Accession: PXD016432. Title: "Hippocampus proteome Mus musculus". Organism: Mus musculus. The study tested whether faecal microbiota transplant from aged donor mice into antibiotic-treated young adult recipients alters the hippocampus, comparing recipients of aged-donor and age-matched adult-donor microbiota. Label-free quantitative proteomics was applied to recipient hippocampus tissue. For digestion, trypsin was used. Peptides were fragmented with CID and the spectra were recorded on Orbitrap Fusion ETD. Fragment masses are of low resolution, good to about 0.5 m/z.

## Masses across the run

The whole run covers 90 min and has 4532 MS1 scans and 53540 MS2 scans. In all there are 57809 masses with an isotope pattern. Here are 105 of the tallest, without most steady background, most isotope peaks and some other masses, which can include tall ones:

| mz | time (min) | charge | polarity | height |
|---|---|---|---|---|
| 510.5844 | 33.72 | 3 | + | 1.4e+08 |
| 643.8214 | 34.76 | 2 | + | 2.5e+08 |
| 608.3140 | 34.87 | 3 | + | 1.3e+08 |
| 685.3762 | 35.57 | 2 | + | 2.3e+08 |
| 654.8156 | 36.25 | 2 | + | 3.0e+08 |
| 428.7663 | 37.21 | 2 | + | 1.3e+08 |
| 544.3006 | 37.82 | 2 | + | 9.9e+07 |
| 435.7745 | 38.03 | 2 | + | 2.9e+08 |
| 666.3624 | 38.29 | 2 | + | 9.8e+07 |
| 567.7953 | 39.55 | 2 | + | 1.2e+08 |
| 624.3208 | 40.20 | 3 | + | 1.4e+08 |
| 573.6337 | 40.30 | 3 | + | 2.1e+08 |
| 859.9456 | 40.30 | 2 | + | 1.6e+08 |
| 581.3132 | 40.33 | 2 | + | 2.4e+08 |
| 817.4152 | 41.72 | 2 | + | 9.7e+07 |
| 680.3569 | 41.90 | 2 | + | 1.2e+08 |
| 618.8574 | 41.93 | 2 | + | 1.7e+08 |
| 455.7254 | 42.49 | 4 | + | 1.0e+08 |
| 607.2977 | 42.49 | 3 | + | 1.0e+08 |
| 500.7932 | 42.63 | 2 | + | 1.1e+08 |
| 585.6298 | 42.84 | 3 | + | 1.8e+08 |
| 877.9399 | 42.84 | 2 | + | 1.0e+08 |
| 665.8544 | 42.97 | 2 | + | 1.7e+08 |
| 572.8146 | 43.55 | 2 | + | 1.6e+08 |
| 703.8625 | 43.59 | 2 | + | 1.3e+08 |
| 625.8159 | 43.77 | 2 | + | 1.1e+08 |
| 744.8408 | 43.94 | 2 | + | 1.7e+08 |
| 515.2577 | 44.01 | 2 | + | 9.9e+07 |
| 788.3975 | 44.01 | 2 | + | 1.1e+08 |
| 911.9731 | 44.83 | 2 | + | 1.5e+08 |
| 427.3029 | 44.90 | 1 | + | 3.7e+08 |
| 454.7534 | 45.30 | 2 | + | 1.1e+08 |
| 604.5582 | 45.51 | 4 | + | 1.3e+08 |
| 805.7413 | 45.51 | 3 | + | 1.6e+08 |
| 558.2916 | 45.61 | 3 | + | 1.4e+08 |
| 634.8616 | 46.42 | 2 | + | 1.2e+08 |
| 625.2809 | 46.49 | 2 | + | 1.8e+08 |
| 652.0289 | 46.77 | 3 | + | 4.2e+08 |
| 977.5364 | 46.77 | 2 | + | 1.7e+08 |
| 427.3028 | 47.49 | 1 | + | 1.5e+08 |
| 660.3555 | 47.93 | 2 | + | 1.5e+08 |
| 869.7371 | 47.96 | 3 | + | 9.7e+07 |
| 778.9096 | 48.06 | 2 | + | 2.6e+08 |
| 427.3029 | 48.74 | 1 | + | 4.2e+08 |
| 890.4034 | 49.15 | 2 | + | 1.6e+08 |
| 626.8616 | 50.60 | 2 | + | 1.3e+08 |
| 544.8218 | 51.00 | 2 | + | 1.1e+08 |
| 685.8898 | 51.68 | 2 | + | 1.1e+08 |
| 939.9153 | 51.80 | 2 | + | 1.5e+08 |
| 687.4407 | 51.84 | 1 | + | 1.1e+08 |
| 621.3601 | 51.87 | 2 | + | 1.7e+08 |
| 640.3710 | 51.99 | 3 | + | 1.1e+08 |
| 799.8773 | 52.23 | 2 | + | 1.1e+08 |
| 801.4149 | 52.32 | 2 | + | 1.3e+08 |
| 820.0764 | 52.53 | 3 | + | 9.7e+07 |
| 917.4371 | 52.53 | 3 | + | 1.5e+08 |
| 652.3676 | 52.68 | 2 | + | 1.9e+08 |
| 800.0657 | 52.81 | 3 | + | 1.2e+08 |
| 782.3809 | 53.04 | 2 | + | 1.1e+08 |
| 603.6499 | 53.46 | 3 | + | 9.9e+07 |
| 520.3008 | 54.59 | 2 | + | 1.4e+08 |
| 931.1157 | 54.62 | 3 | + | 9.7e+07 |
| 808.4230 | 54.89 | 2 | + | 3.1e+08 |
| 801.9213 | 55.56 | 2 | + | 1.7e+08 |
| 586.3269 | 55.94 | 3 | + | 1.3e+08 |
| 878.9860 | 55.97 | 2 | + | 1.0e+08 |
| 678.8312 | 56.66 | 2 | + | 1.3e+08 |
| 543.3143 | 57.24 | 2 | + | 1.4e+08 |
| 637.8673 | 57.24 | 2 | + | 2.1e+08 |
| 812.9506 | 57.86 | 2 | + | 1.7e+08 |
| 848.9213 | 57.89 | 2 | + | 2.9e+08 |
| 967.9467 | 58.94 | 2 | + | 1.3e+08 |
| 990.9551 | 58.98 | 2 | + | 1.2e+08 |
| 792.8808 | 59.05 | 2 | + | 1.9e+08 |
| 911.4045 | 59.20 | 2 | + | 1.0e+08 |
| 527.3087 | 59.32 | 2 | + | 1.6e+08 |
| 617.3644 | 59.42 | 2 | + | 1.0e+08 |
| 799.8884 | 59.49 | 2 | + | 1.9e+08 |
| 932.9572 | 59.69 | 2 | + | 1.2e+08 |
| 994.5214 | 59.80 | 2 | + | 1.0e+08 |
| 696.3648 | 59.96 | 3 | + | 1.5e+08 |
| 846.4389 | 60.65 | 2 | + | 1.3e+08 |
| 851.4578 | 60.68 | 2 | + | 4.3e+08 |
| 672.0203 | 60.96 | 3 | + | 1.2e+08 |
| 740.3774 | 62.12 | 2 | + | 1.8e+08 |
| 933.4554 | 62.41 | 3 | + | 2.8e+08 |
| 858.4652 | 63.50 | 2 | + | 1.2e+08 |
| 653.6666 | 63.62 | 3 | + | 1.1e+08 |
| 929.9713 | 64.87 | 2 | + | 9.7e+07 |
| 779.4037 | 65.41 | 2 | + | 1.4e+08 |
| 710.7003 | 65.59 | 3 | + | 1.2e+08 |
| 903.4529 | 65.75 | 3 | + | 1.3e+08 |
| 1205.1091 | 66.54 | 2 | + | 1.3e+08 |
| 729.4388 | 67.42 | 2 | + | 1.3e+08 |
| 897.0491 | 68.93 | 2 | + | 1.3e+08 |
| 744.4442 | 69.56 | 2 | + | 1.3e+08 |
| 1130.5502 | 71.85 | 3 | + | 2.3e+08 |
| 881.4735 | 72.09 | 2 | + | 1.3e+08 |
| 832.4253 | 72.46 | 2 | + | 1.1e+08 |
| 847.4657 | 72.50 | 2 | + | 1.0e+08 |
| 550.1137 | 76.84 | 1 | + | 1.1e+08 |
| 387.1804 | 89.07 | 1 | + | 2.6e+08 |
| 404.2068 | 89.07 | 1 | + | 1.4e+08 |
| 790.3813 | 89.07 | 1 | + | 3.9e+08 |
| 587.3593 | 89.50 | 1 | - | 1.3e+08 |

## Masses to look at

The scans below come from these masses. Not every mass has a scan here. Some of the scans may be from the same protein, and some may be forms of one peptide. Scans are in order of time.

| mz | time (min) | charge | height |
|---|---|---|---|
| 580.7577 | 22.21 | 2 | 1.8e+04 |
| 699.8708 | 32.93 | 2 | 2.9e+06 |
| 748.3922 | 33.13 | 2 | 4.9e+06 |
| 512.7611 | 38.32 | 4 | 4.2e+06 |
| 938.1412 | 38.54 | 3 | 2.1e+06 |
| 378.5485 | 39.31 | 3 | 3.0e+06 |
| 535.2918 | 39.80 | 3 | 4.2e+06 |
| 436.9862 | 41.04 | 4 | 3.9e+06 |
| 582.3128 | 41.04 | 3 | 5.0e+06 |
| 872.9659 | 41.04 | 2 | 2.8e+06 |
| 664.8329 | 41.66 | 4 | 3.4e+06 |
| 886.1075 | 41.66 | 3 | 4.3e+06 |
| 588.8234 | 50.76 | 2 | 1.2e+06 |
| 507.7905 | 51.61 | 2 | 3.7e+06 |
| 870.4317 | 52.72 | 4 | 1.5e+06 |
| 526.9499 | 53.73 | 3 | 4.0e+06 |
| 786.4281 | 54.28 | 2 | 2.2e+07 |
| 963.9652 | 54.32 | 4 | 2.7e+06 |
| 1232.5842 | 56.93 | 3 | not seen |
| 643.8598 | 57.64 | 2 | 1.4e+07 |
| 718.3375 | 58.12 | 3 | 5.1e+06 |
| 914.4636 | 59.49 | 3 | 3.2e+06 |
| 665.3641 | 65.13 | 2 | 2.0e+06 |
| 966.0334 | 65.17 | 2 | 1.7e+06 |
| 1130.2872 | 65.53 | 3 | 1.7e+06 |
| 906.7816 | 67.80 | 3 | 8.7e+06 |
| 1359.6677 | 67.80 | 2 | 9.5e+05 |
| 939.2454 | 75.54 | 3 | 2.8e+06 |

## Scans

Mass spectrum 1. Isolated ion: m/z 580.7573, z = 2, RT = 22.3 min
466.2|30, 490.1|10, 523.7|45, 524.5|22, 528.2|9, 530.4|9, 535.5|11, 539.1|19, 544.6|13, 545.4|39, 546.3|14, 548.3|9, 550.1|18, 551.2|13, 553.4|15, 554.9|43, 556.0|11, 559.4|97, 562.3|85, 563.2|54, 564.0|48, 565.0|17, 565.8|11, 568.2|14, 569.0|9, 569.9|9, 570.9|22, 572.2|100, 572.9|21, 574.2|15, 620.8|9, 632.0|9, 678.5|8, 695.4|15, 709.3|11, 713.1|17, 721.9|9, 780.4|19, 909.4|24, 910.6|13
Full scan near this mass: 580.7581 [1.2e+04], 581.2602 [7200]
Candidate: [Carbamyl]-AHEAQDAGYR, probability 80%
Protein: Protein phosphatase 3 catalytic subunit alpha (Ppp3ca, P63328) (or a close relative), if the peptide is right
Interpreted peaks:
m/z 466.2: y4
m/z 709.3: y6
m/z 780.4: y7
m/z 909.4: y8
m/z 523.7: y9(2+)
m/z 695.4: b6
m/z 562.3: b5-18
m/z 572.2: parent-18(2+)

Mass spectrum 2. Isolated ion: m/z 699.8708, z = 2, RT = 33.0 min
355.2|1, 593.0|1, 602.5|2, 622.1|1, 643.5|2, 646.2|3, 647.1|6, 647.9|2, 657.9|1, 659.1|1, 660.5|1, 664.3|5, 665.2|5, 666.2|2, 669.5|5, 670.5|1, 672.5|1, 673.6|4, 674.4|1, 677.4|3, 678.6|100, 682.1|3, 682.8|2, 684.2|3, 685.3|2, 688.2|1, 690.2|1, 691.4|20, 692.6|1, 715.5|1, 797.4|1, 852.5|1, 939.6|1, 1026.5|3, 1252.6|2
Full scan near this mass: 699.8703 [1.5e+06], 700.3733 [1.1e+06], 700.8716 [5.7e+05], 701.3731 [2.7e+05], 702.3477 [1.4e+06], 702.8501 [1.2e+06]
Candidate: [Carbamyl]-NAGSDPVVIVSAAR, probability 30%
Protein: Acetyl-CoA acetyltransferase, cytosolic (Acat2, Q8CAY6), if the peptide is right
Interpreted peaks:
m/z 1026.5: y10
m/z 684.2: b7

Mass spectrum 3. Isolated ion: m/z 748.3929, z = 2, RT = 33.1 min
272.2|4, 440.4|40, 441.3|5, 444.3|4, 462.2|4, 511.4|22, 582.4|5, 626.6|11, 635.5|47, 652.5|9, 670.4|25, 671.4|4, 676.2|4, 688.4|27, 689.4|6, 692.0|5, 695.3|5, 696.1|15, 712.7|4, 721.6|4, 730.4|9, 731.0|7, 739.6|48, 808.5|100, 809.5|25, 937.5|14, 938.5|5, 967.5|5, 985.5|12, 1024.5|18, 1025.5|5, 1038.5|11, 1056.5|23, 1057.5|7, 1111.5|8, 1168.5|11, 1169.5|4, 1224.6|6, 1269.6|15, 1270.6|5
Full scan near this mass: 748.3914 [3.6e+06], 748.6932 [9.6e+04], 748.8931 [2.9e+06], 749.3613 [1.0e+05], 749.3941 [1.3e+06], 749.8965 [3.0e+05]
Candidate: ILTGSSEPEAAPAPR, probability 99%
Protein: ProSAAS (Pcsk1n, Q9QXV0)
Interpreted peaks:
m/z 272.2: y2
m/z 440.4: y4
m/z 511.4: y5
m/z 582.4: y6
m/z 808.5: y8
m/z 937.5: y9
m/z 1024.5: y10
m/z 1111.5: y11
m/z 1168.5: y12
m/z 1269.6: y13
m/z 635.5: y13(2+)
m/z 692.0: y14(2+)
m/z 688.4: b7
m/z 985.5: b10
m/z 1056.5: b11
m/z 1224.6: b13
m/z 626.6: y13-18(2+)
m/z 670.4: b7-18
m/z 967.5: b10-18
m/z 1038.5: b11-18
m/z 444.3: a5
m/z 739.6: parent-18(2+)
m/z 441.3: y4 isotope
m/z 671.4: b7-18 isotope
m/z 689.4: b7 isotope
m/z 809.5: y8 isotope
m/z 938.5: y9 isotope
m/z 1025.5: y10 isotope
m/z 1057.5: b11 isotope
m/z 1169.5: y12 isotope
m/z 1270.6: y13 isotope

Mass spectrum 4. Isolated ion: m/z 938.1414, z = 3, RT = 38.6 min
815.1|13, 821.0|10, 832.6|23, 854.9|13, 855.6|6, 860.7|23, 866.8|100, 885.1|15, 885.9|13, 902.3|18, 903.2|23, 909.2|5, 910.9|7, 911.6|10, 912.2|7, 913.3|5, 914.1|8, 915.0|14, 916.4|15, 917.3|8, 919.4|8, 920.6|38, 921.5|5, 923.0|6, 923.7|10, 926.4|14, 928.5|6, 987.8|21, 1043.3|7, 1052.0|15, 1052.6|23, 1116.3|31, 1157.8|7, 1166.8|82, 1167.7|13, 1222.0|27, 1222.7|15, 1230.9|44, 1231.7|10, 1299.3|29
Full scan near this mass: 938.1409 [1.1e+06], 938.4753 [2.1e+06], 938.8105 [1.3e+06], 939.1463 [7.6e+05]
Candidate: SQHQTKEEQSQITSQVTGQIGWRR, probability 90%
Protein: AP-2 complex subunit mu (Ap2m1, P84091)
Interpreted peaks:
m/z 923.0: y16(2+)
m/z 987.8: y17(2+)
m/z 1052.0: y18(2+)
m/z 1116.3: y19(2+)
m/z 1166.8: y20(2+)
m/z 1230.9: y21(2+)
m/z 821.0: y21(3+)
m/z 1299.3: y22(2+)
m/z 866.8: y22(3+)
m/z 909.2: y23(3+)
m/z 920.6: b16(2+)
m/z 855.6: y7-17
m/z 1157.8: y20-18(2+)
m/z 911.6: b16-18(2+)

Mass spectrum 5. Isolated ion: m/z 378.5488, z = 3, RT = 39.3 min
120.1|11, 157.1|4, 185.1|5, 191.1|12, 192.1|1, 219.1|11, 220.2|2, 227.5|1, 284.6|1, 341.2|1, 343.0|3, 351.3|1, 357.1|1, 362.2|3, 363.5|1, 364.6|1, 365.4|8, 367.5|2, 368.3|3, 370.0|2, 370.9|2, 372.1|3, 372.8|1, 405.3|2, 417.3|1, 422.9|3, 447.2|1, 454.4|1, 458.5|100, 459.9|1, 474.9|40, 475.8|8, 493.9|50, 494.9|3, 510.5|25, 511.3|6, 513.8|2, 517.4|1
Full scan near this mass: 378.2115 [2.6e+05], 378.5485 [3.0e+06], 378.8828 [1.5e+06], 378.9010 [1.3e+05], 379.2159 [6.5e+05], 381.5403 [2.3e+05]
Candidate: FAADAIKLER, probability 99%
Protein: Transaldolase (Taldo1, Q93092)
Interpreted peaks:
m/z 365.4: y6(2+)
m/z 422.9: y7(2+)
m/z 458.5: y8(2+)
m/z 493.9: y9(2+)
m/z 219.1: b2
m/z 157.1: y1-18
m/z 191.1: a2
m/z 120.1: F immonium

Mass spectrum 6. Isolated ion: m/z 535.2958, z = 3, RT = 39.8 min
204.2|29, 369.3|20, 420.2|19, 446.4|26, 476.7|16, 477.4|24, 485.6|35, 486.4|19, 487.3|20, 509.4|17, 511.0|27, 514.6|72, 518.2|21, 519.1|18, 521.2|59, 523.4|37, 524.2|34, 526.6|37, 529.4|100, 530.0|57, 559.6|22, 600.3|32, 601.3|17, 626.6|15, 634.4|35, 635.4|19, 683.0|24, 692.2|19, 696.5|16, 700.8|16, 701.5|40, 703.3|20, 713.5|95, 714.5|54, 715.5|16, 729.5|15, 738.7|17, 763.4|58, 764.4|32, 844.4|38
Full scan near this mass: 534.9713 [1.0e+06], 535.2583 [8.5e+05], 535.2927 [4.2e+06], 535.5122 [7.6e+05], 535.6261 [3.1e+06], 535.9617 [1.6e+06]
Candidate: [Carbamyl]-GRTELLKETISEGK, probability 75%
Protein: Myelin-oligodendrocyte glycoprotein (Mog, Q61885), if the peptide is right
Interpreted peaks:
m/z 204.2: y2
m/z 420.2: y4
m/z 634.4: y6
m/z 763.4: y7
m/z 446.4: y8(2+)
m/z 559.6: y10(2+)
m/z 487.3: b4
m/z 600.3: b5
m/z 713.5: b6
m/z 485.6: b8(2+)
m/z 700.8: b12(2+)
m/z 729.5: b13(2+)
m/z 696.5: b6-17
m/z 529.4: parent-18(3+)
m/z 635.4: y6 isotope
m/z 714.5: b6 isotope
m/z 764.4: y7 isotope

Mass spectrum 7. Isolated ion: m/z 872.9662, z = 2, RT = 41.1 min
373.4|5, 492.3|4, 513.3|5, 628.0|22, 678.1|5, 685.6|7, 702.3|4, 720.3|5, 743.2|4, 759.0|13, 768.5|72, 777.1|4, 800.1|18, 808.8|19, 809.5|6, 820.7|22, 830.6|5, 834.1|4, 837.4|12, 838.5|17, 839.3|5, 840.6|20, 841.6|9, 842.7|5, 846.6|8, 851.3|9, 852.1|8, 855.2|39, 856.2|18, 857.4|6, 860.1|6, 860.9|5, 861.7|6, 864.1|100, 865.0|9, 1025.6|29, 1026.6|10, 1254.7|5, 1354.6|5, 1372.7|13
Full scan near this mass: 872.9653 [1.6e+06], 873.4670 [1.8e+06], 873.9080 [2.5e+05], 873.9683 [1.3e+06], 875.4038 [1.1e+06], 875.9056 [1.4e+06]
Candidate: EVFDNDGKPRVDILK, probability 99%
Protein: Protein phosphatase 3 catalytic subunit alpha (Ppp3ca, P63328)
Interpreted peaks:
m/z 373.4: y3
m/z 840.6: y7
m/z 1025.6: y9
m/z 513.3: y9(2+)
m/z 1254.7: y11
m/z 628.0: y11(2+)
m/z 685.6: y12(2+)
m/z 759.0: y13(2+)
m/z 808.8: y14(2+)
m/z 720.3: b6
m/z 1372.7: b12
m/z 702.3: b6-18
m/z 1354.6: b12-18
m/z 864.1: parent-18(2+)
m/z 841.6: y7 isotope
m/z 1026.6: y9 isotope

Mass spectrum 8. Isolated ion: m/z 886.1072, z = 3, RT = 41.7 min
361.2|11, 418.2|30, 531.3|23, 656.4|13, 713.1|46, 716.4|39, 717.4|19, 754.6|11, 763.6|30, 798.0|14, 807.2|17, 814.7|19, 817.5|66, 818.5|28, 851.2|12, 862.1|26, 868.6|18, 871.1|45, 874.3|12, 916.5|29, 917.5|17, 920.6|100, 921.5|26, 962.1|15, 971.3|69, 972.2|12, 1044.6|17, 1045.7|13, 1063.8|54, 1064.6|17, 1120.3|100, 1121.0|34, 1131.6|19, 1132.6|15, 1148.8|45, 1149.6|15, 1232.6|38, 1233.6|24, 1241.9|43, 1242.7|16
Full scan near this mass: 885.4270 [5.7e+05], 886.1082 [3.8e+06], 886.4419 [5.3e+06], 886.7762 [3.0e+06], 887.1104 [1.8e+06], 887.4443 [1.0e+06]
Candidate: SQHQTKEEQSQITSQVTGQIGWR, probability 99%
Protein: AP-2 complex subunit mu (Ap2m1, P84091)
Interpreted peaks:
m/z 361.2: y2
m/z 418.2: y3
m/z 531.3: y4
m/z 716.4: y6
m/z 817.5: y7
m/z 916.5: y8
m/z 1044.6: y9
m/z 1131.6: y10
m/z 1232.6: y11
m/z 814.7: y21(3+)
m/z 656.4: b11(2+)
m/z 713.1: b12(2+)
m/z 763.6: b13(2+)
m/z 807.2: b14(2+)
m/z 871.1: b15(2+)
m/z 920.6: b16(2+)
m/z 971.3: b17(2+)
m/z 1063.8: b19(2+)
m/z 1120.3: b20(2+)
m/z 1148.8: b21(2+)
m/z 1241.9: b22(2+)
m/z 754.6: b13-18(2+)
m/z 798.0: b14-18(2+)
m/z 862.1: b15-18(2+)
m/z 962.1: b17-18(2+)
m/z 717.4: y6 isotope
m/z 818.5: y7 isotope
m/z 917.5: y8 isotope
m/z 1045.7: y9 isotope
m/z 1132.6: y10 isotope
m/z 1233.6: y11 isotope

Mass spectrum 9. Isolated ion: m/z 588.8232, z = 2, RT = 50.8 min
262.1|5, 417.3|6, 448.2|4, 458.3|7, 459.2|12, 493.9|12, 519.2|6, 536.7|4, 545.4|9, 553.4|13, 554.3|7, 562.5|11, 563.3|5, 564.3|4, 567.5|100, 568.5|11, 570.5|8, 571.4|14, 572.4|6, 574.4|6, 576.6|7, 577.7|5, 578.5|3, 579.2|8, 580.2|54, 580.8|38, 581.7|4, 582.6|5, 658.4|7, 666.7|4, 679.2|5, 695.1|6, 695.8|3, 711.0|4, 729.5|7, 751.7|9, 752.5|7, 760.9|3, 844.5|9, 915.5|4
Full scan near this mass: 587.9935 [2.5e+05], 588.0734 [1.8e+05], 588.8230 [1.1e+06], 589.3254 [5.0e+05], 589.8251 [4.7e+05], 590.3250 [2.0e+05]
Relative to scan 5, this peptide measures about 43.01 Da heavier. The peaks in common include scan 5's y8(2+) and y9(2+). Moved by the same mass: scan 5's b2 to 262.1.
Candidate: [Carbamyl]-FAADAIKLER, probability 85%
Protein: Transaldolase (Taldo1, Q93092)
Interpreted peaks:
m/z 417.3: y3
m/z 545.4: y4
m/z 658.4: y5
m/z 729.5: y6
m/z 844.5: y7
m/z 915.5: y8
m/z 458.3: y8(2+)
m/z 493.9: y9(2+)
m/z 262.1: b2
m/z 448.2: b4
m/z 519.2: b5
m/z 580.2: parent-18(2+)
m/z 580.8: parent-17(2+)

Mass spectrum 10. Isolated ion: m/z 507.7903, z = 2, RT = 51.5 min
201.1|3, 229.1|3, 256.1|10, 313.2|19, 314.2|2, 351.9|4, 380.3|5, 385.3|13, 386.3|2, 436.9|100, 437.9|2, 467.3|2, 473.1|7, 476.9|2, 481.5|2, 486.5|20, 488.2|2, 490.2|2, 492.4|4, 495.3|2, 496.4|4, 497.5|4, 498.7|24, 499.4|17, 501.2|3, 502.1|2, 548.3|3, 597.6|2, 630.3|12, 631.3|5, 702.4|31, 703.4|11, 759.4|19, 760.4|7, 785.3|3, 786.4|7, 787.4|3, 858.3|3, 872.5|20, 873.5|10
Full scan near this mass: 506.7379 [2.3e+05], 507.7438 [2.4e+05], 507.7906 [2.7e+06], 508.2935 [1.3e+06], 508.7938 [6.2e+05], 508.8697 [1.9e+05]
Candidate: [Carbamyl]-VIGPGYPIR, probability 90%
Protein: Myelin-oligodendrocyte glycoprotein (Mog, Q61885)
Interpreted peaks:
m/z 385.3: y3
m/z 548.3: y4
m/z 702.4: y6
m/z 351.9: y6(2+)
m/z 759.4: y7
m/z 380.3: y7(2+)
m/z 872.5: y8
m/z 436.9: y8(2+)
m/z 256.1: b2
m/z 313.2: b3
m/z 467.3: b5
m/z 630.3: b6
m/z 498.7: parent-18(2+)
m/z 386.3: y3 isotope
m/z 631.3: b6 isotope
m/z 703.4: y6 isotope
m/z 760.4: y7 isotope
m/z 873.5: y8 isotope

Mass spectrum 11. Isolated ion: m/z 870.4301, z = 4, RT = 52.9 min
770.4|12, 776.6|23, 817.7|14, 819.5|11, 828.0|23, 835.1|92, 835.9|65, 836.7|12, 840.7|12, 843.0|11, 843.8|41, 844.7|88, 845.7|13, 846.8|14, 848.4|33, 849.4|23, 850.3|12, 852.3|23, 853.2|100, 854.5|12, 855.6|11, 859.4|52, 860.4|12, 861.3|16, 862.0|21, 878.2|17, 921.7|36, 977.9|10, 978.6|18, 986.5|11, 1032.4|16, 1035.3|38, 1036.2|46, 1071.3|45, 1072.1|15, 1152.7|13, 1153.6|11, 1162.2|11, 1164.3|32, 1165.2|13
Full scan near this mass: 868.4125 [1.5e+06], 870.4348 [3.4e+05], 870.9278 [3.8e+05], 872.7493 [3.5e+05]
Candidate: AVTLHDQGTTQWADLSSQFYLREEDIGKNR, probability 90%
Protein: Ubiquitin-like modifier-activating enzyme 1 (Uba1, Q02053)
Interpreted peaks:
m/z 921.7: y15(2+)
m/z 1071.3: y18(2+)
m/z 1164.3: y19(2+)
m/z 1152.7: b11
m/z 819.5: b15(2+)
m/z 1035.3: y17(2+) or b19-18(2+)
m/z 1153.6: b11 isotope

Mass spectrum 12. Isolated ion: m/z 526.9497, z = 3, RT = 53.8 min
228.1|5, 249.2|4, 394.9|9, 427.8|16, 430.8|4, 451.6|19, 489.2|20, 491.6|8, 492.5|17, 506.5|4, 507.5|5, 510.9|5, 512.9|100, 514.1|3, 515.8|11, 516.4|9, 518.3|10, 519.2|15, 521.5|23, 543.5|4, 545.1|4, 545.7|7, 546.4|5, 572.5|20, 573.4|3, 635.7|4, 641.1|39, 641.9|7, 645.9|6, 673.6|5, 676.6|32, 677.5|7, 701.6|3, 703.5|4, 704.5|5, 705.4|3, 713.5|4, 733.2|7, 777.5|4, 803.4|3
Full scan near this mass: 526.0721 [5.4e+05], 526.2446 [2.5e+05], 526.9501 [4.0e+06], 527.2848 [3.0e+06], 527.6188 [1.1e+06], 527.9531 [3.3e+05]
Candidate: [Carbamyl]-ALAHLLEAERQER, probability 80%
Protein: ProSAAS (Pcsk1n, Q9QXV0), if the peptide is right
Interpreted peaks:
m/z 394.9: y6(2+)
m/z 515.8: y8(2+)
m/z 572.5: y9(2+)
m/z 641.1: y10(2+)
m/z 427.8: y10(3+)
m/z 676.6: y11(2+)
m/z 451.6: y11(3+)
m/z 733.2: y12(2+)
m/z 489.2: y12(3+)
m/z 228.1: b2

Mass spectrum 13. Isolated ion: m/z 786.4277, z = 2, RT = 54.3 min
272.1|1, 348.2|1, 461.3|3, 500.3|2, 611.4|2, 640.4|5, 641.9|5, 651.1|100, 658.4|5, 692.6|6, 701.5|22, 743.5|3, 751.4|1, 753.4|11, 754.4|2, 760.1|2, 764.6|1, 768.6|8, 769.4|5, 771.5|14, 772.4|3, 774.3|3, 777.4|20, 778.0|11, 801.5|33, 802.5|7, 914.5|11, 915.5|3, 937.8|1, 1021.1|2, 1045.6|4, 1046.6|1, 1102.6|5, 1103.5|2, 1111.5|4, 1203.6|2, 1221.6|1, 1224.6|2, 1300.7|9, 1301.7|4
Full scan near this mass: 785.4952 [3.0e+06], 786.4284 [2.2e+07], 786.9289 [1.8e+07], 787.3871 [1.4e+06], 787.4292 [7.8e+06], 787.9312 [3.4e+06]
Candidate: GLTPTGMLPSGVLSGGK, probability 99%
Protein: Protein phosphatase 3 catalytic subunit alpha (Ppp3ca, P63328)
Interpreted peaks:
m/z 348.2: y4
m/z 461.3: y5
m/z 801.5: y9
m/z 914.5: y10
m/z 1045.6: y11
m/z 1102.6: y12
m/z 1300.7: y14
m/z 651.1: y14(2+)
m/z 701.5: y15(2+)
m/z 658.4: b7
m/z 771.5: b8
m/z 1111.5: b12
m/z 1224.6: b13
m/z 641.9: y14-18(2+)
m/z 640.4: b7-18
m/z 753.4: b8-18
m/z 743.5: a8
m/z 777.4: parent-18(2+)
m/z 772.4: b8 isotope
m/z 802.5: y9 isotope
m/z 915.5: y10 isotope
m/z 1046.6: y11 isotope
m/z 1103.5: y12 isotope
m/z 1301.7: y14 isotope

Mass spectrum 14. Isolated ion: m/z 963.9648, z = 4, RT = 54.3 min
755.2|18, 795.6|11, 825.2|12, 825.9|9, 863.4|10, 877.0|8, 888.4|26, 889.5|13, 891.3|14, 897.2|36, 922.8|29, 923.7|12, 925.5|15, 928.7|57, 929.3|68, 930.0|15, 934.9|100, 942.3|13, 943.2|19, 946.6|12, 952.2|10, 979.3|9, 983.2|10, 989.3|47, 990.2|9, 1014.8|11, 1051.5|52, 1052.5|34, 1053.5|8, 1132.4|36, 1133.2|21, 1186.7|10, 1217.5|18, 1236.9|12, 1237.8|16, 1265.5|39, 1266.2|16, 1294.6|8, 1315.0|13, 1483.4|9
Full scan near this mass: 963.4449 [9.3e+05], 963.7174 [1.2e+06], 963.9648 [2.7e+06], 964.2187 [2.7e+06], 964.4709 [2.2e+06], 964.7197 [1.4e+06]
Candidate: RYGHGVSEEDKGFGPIFEEQPINTIYPEESLEGK via the M+1 peak, probability 45% / RYGHGVSEEDKGFGPIFEEQ[Deamidated]PINTIYPEESLEGK, probability 20% / RYGHGVSEEDKGFGPIFEEQPIN[Deamidated]TIYPEESLEGK, probability 20%
Protein: Contactin-1 (Cntn1, P12960), if the peptide is right
Interpreted peaks under the best match:
m/z 888.4: y8
m/z 1051.5: y9
m/z 1265.5: y11
m/z 795.6: y14(2+)
m/z 946.6: y25(3+)
m/z 1132.4: b20(2+)
m/z 755.2: b20(3+)
m/z 825.2: b22(3+)
m/z 897.2: b24(3+)
m/z 934.9: b25(3+)
m/z 889.5: y8 isotope
m/z 1052.5: y9 isotope

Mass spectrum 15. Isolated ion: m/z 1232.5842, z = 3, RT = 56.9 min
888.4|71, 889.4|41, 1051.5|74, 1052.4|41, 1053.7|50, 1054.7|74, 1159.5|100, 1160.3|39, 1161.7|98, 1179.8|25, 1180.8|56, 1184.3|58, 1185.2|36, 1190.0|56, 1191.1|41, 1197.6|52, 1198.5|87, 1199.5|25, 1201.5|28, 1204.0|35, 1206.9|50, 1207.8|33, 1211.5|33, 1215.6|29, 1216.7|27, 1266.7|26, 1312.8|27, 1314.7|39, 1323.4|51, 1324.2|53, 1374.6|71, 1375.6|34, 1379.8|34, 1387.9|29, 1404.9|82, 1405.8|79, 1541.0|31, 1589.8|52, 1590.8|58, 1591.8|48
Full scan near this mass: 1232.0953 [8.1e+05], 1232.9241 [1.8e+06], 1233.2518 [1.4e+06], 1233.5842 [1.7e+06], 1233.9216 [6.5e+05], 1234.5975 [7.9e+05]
Candidate: YGHGVSEEDKGFGPIFEEQPINTIYPEESLEGK, probability 90%
Protein: Contactin-1 (Cntn1, P12960)
Interpreted peaks:
m/z 888.4: y8
m/z 1051.5: y9
m/z 1379.8: y12
m/z 1589.8: y14
m/z 1266.7: b23(2+)
m/z 1323.4: b24(2+)
m/z 1404.9: b25(2+)
m/z 889.4: y8 isotope
m/z 1052.4: y9 isotope
m/z 1590.8: y14 isotope

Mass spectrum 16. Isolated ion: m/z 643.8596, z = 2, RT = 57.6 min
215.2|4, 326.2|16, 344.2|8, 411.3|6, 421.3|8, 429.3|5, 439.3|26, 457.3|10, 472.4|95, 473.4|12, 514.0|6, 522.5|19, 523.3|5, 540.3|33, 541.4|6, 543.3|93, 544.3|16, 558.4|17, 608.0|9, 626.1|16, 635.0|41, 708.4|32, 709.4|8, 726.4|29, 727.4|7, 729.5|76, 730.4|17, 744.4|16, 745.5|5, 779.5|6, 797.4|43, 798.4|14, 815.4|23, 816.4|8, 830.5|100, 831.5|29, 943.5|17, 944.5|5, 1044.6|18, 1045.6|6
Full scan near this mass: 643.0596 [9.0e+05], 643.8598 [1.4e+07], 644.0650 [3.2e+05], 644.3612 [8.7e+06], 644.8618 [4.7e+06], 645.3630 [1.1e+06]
Candidate: ELTITWAPLSR, probability 99%
Protein: Contactin-1 (Cntn1, P12960)
Interpreted peaks:
m/z 472.4: y4
m/z 543.3: y5
m/z 729.5: y6
m/z 830.5: y7
m/z 943.5: y8
m/z 1044.6: y9
m/z 344.2: b3
m/z 457.3: b4
m/z 558.4: b5
m/z 744.4: b6
m/z 815.4: b7
m/z 514.0: y9-18(2+)
m/z 326.2: b3-18
m/z 439.3: b4-18
m/z 540.3: b5-18
m/z 726.4: b6-18
m/z 797.4: b7-18
m/z 215.2: a2
m/z 429.3: a4
m/z 635.0: parent-18(2+)
m/z 473.4: y4 isotope
m/z 541.4: b5-18 isotope
m/z 544.3: y5 isotope
m/z 727.4: b6-18 isotope
m/z 730.4: y6 isotope
m/z 745.5: b6 isotope
m/z 798.4: b7-18 isotope
m/z 816.4: b7 isotope
m/z 831.5: y7 isotope
m/z 944.5: y8 isotope
m/z 1045.6: y9 isotope

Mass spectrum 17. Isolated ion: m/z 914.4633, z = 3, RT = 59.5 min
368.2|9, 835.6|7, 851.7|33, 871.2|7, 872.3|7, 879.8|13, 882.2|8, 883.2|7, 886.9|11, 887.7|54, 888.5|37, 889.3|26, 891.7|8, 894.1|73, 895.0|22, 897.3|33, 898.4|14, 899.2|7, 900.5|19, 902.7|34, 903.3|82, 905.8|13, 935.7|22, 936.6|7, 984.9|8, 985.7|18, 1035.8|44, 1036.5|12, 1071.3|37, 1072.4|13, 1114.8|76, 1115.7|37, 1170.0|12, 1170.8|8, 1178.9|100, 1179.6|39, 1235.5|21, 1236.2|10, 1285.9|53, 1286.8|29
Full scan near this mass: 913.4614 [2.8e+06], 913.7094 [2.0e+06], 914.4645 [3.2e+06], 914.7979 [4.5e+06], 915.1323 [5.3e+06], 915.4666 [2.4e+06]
Candidate: [Carbamyl]-QTLQSATVEAIEADEAIKGFSPQHK, probability 35%
Protein: Protein phosphatase 3 catalytic subunit alpha (Ppp3ca, P63328), if the peptide is right
Interpreted peaks:
m/z 835.6: y15(2+)
m/z 871.2: y16(2+)
m/z 935.7: y17(2+)
m/z 984.9: y18(2+)
m/z 1035.8: y19(2+)
m/z 1071.3: y20(2+)
m/z 1114.8: y21(2+)
m/z 1178.9: y22(2+)
m/z 1235.5: y23(2+)
m/z 1285.9: y24(2+)
m/z 872.3: b8
m/z 368.2: b3-18

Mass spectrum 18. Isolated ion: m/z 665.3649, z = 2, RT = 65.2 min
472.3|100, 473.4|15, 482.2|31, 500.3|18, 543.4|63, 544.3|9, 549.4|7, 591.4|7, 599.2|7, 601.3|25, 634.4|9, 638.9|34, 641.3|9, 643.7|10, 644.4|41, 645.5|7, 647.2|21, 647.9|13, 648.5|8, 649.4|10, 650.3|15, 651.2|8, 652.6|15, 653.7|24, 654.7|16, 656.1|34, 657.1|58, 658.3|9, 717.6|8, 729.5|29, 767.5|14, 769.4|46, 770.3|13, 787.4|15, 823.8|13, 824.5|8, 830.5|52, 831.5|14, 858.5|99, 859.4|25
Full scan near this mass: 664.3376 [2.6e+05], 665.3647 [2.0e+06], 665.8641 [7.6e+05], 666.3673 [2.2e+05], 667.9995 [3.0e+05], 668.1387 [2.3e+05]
Candidate: [Carbamyl]-ELTITWAPLSR, probability 30%
Protein: Contactin-1 (Cntn1, P12960), if the peptide is right
Interpreted peaks:
m/z 472.3: y4
m/z 543.4: y5
m/z 729.5: y6
m/z 830.5: y7
m/z 500.3: b4
m/z 601.3: b5
m/z 787.4: b6
m/z 858.5: b7
m/z 482.2: b4-18
m/z 769.4: b6-18
m/z 656.1: parent-18(2+)
m/z 473.4: y4 isotope
m/z 544.3: y5 isotope
m/z 770.3: b6-18 isotope
m/z 831.5: y7 isotope
m/z 859.4: b7 isotope

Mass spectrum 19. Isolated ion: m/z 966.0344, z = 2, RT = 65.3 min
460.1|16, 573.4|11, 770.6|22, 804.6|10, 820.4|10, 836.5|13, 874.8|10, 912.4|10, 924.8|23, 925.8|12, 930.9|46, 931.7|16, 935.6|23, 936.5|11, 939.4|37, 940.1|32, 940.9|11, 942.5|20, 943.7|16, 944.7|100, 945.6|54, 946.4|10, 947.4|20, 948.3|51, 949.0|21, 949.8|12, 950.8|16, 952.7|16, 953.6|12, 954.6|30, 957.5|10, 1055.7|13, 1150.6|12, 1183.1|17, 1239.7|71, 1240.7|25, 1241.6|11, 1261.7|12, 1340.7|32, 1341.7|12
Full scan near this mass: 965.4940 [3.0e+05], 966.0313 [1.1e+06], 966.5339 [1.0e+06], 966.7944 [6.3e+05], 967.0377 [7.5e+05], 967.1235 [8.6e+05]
Candidate: [Carbamyl]-TFVSITPAEVGVLVGKDR, probability 30%
Protein: Profilin-1 (Pfn1, P62962), if the peptide is right
Interpreted peaks:
m/z 942.5: y9
m/z 1239.7: y12
m/z 1340.7: y13
m/z 820.4: y16(2+)
m/z 460.1: b4-18
m/z 573.4: b5-18
m/z 1240.7: y12 isotope
m/z 1341.7: y13 isotope

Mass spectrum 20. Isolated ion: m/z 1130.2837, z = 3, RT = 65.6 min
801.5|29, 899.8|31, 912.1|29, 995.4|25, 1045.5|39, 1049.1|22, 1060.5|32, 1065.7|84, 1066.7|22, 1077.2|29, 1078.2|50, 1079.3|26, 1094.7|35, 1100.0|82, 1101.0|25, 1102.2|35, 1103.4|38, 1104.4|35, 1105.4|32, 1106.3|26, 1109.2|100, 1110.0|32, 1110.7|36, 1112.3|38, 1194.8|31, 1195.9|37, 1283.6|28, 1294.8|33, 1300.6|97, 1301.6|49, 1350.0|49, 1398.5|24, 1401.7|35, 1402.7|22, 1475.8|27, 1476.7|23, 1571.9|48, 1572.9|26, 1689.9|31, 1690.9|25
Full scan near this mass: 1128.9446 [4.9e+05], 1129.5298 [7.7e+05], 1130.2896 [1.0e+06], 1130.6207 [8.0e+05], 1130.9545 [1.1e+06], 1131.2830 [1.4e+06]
Relative to scan 13, the neutral mass is about 1816.99 Da heavier. Shared peaks include that scan's y9, y11 and y14.
Candidate: VFSVLREESESVLTLKGLTPTGMLPSGVLSGGK, probability 90%
Protein: Protein phosphatase 3 catalytic subunit alpha (Ppp3ca, P63328)
Interpreted peaks:
m/z 801.5: y9
m/z 1045.5: y11
m/z 1300.6: y14
m/z 1401.7: y15
m/z 1475.8: b13
m/z 1689.9: b15
m/z 1294.8: b24(2+)
m/z 1283.6: y14-17
m/z 1571.9: y31(2+) or y17
m/z 1301.6: y14 isotope
m/z 1402.7: y15 isotope
m/z 1476.7: b13 isotope
m/z 1690.9: b15 isotope

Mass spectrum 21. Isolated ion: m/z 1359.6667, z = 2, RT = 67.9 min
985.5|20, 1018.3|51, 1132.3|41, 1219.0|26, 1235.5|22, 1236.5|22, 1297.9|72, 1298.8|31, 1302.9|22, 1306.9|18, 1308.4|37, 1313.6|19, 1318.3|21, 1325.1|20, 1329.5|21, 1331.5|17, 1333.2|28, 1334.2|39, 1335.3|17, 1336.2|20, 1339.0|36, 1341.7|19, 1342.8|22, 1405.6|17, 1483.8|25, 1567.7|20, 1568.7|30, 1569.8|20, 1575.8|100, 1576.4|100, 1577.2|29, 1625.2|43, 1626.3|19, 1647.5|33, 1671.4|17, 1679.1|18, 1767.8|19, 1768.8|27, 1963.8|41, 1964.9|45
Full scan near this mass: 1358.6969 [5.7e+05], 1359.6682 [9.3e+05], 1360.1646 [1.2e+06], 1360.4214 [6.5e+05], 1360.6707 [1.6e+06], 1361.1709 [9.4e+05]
Candidate: NLLDIDAPVTVC[Carbamidomethyl]GDIHGQFFDLMK, probability 90%
Protein: Protein phosphatase 3 catalytic subunit alpha (Ppp3ca, P63328)
Interpreted peaks:
m/z 985.5: y8
m/z 1235.5: y10
m/z 1567.7: y13
m/z 1767.8: y15
m/z 1963.8: y17
m/z 1018.3: y18(2+)
m/z 1132.3: y20(2+)
m/z 1302.9: y23(2+)
m/z 1483.8: b14
m/z 1964.9: y17 isotope

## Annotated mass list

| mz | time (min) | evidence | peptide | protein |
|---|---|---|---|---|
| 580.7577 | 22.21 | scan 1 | [Carbamyl]-AHEAQDAGYR (uncertain) | Ppp3ca (or a close relative), if the peptide is right |
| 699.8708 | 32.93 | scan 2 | [Carbamyl]-NAGSDPVVIVSAAR (only a guess) | Acat2, if the peptide is right |
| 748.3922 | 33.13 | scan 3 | ILTGSSEPEAAPAPR | Pcsk1n |
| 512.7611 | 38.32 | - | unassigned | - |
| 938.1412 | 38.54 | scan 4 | SQHQTKEEQSQITSQVTGQIGWRR | Ap2m1 |
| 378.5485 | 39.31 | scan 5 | FAADAIKLER | Taldo1 |
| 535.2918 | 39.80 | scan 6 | [Carbamyl]-GRTELLKETISEGK (uncertain) | Mog, if the peptide is right |
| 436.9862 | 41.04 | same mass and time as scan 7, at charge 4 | EVFDNDGKPRVDILK | Ppp3ca |
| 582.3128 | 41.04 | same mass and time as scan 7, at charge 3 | EVFDNDGKPRVDILK | Ppp3ca |
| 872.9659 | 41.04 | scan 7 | EVFDNDGKPRVDILK | Ppp3ca |
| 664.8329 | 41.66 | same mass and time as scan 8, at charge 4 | SQHQTKEEQSQITSQVTGQIGWR | Ap2m1 |
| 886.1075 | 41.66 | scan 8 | SQHQTKEEQSQITSQVTGQIGWR | Ap2m1 |
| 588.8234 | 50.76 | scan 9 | [Carbamyl]-FAADAIKLER | Taldo1 |
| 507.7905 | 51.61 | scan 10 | [Carbamyl]-VIGPGYPIR | Mog |
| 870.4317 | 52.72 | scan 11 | AVTLHDQGTTQWADLSSQFYLREEDIGKNR | Uba1 |
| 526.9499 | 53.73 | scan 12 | [Carbamyl]-ALAHLLEAERQER (uncertain) | Pcsk1n, if the peptide is right |
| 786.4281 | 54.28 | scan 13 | GLTPTGMLPSGVLSGGK | Ppp3ca |
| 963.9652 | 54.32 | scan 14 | RYGHGVSEEDKGFGPIFEEQPINTIYPEESLEGK via the M+1 peak (only a guess) | Cntn1, if the peptide is right |
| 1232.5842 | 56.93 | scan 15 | YGHGVSEEDKGFGPIFEEQPINTIYPEESLEGK | Cntn1 |
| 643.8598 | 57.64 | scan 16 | ELTITWAPLSR | Cntn1 |
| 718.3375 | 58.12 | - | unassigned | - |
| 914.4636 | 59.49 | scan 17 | [Carbamyl]-QTLQSATVEAIEADEAIKGFSPQHK (only a guess) | Ppp3ca, if the peptide is right |
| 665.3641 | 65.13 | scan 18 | [Carbamyl]-ELTITWAPLSR (only a guess) | Cntn1, if the peptide is right |
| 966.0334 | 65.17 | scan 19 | [Carbamyl]-TFVSITPAEVGVLVGKDR (only a guess) | Pfn1, if the peptide is right |
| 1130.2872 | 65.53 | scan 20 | VFSVLREESESVLTLKGLTPTGMLPSGVLSGGK | Ppp3ca |
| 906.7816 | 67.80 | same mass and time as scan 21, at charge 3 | NLLDIDAPVTVC[Carbamidomethyl]GDIHGQFFDLMK | Ppp3ca |
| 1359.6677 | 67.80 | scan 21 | NLLDIDAPVTVC[Carbamidomethyl]GDIHGQFFDLMK | Ppp3ca |
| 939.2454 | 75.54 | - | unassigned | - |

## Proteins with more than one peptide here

- Scans 4 and 8: 2 peptides of AP-2 complex subunit mu (Ap2m1, P84091). These scans cover residues 140-163 of its 435 residues.
- Scans 7, 13, 20 and 21: 4 peptides of Protein phosphatase 3 catalytic subunit alpha (Ppp3ca, P63328). These scans cover residues 33-47, 77-100 and 409-441 of its 521 residues. Scans 1 and 17 may belong here too.
- Scans 15 and 16: 2 peptides of Contactin-1 (Cntn1, P12960). These scans cover residues 28-60 and 724-734 of its 1020 residues. Scans 14 and 18 may belong here too.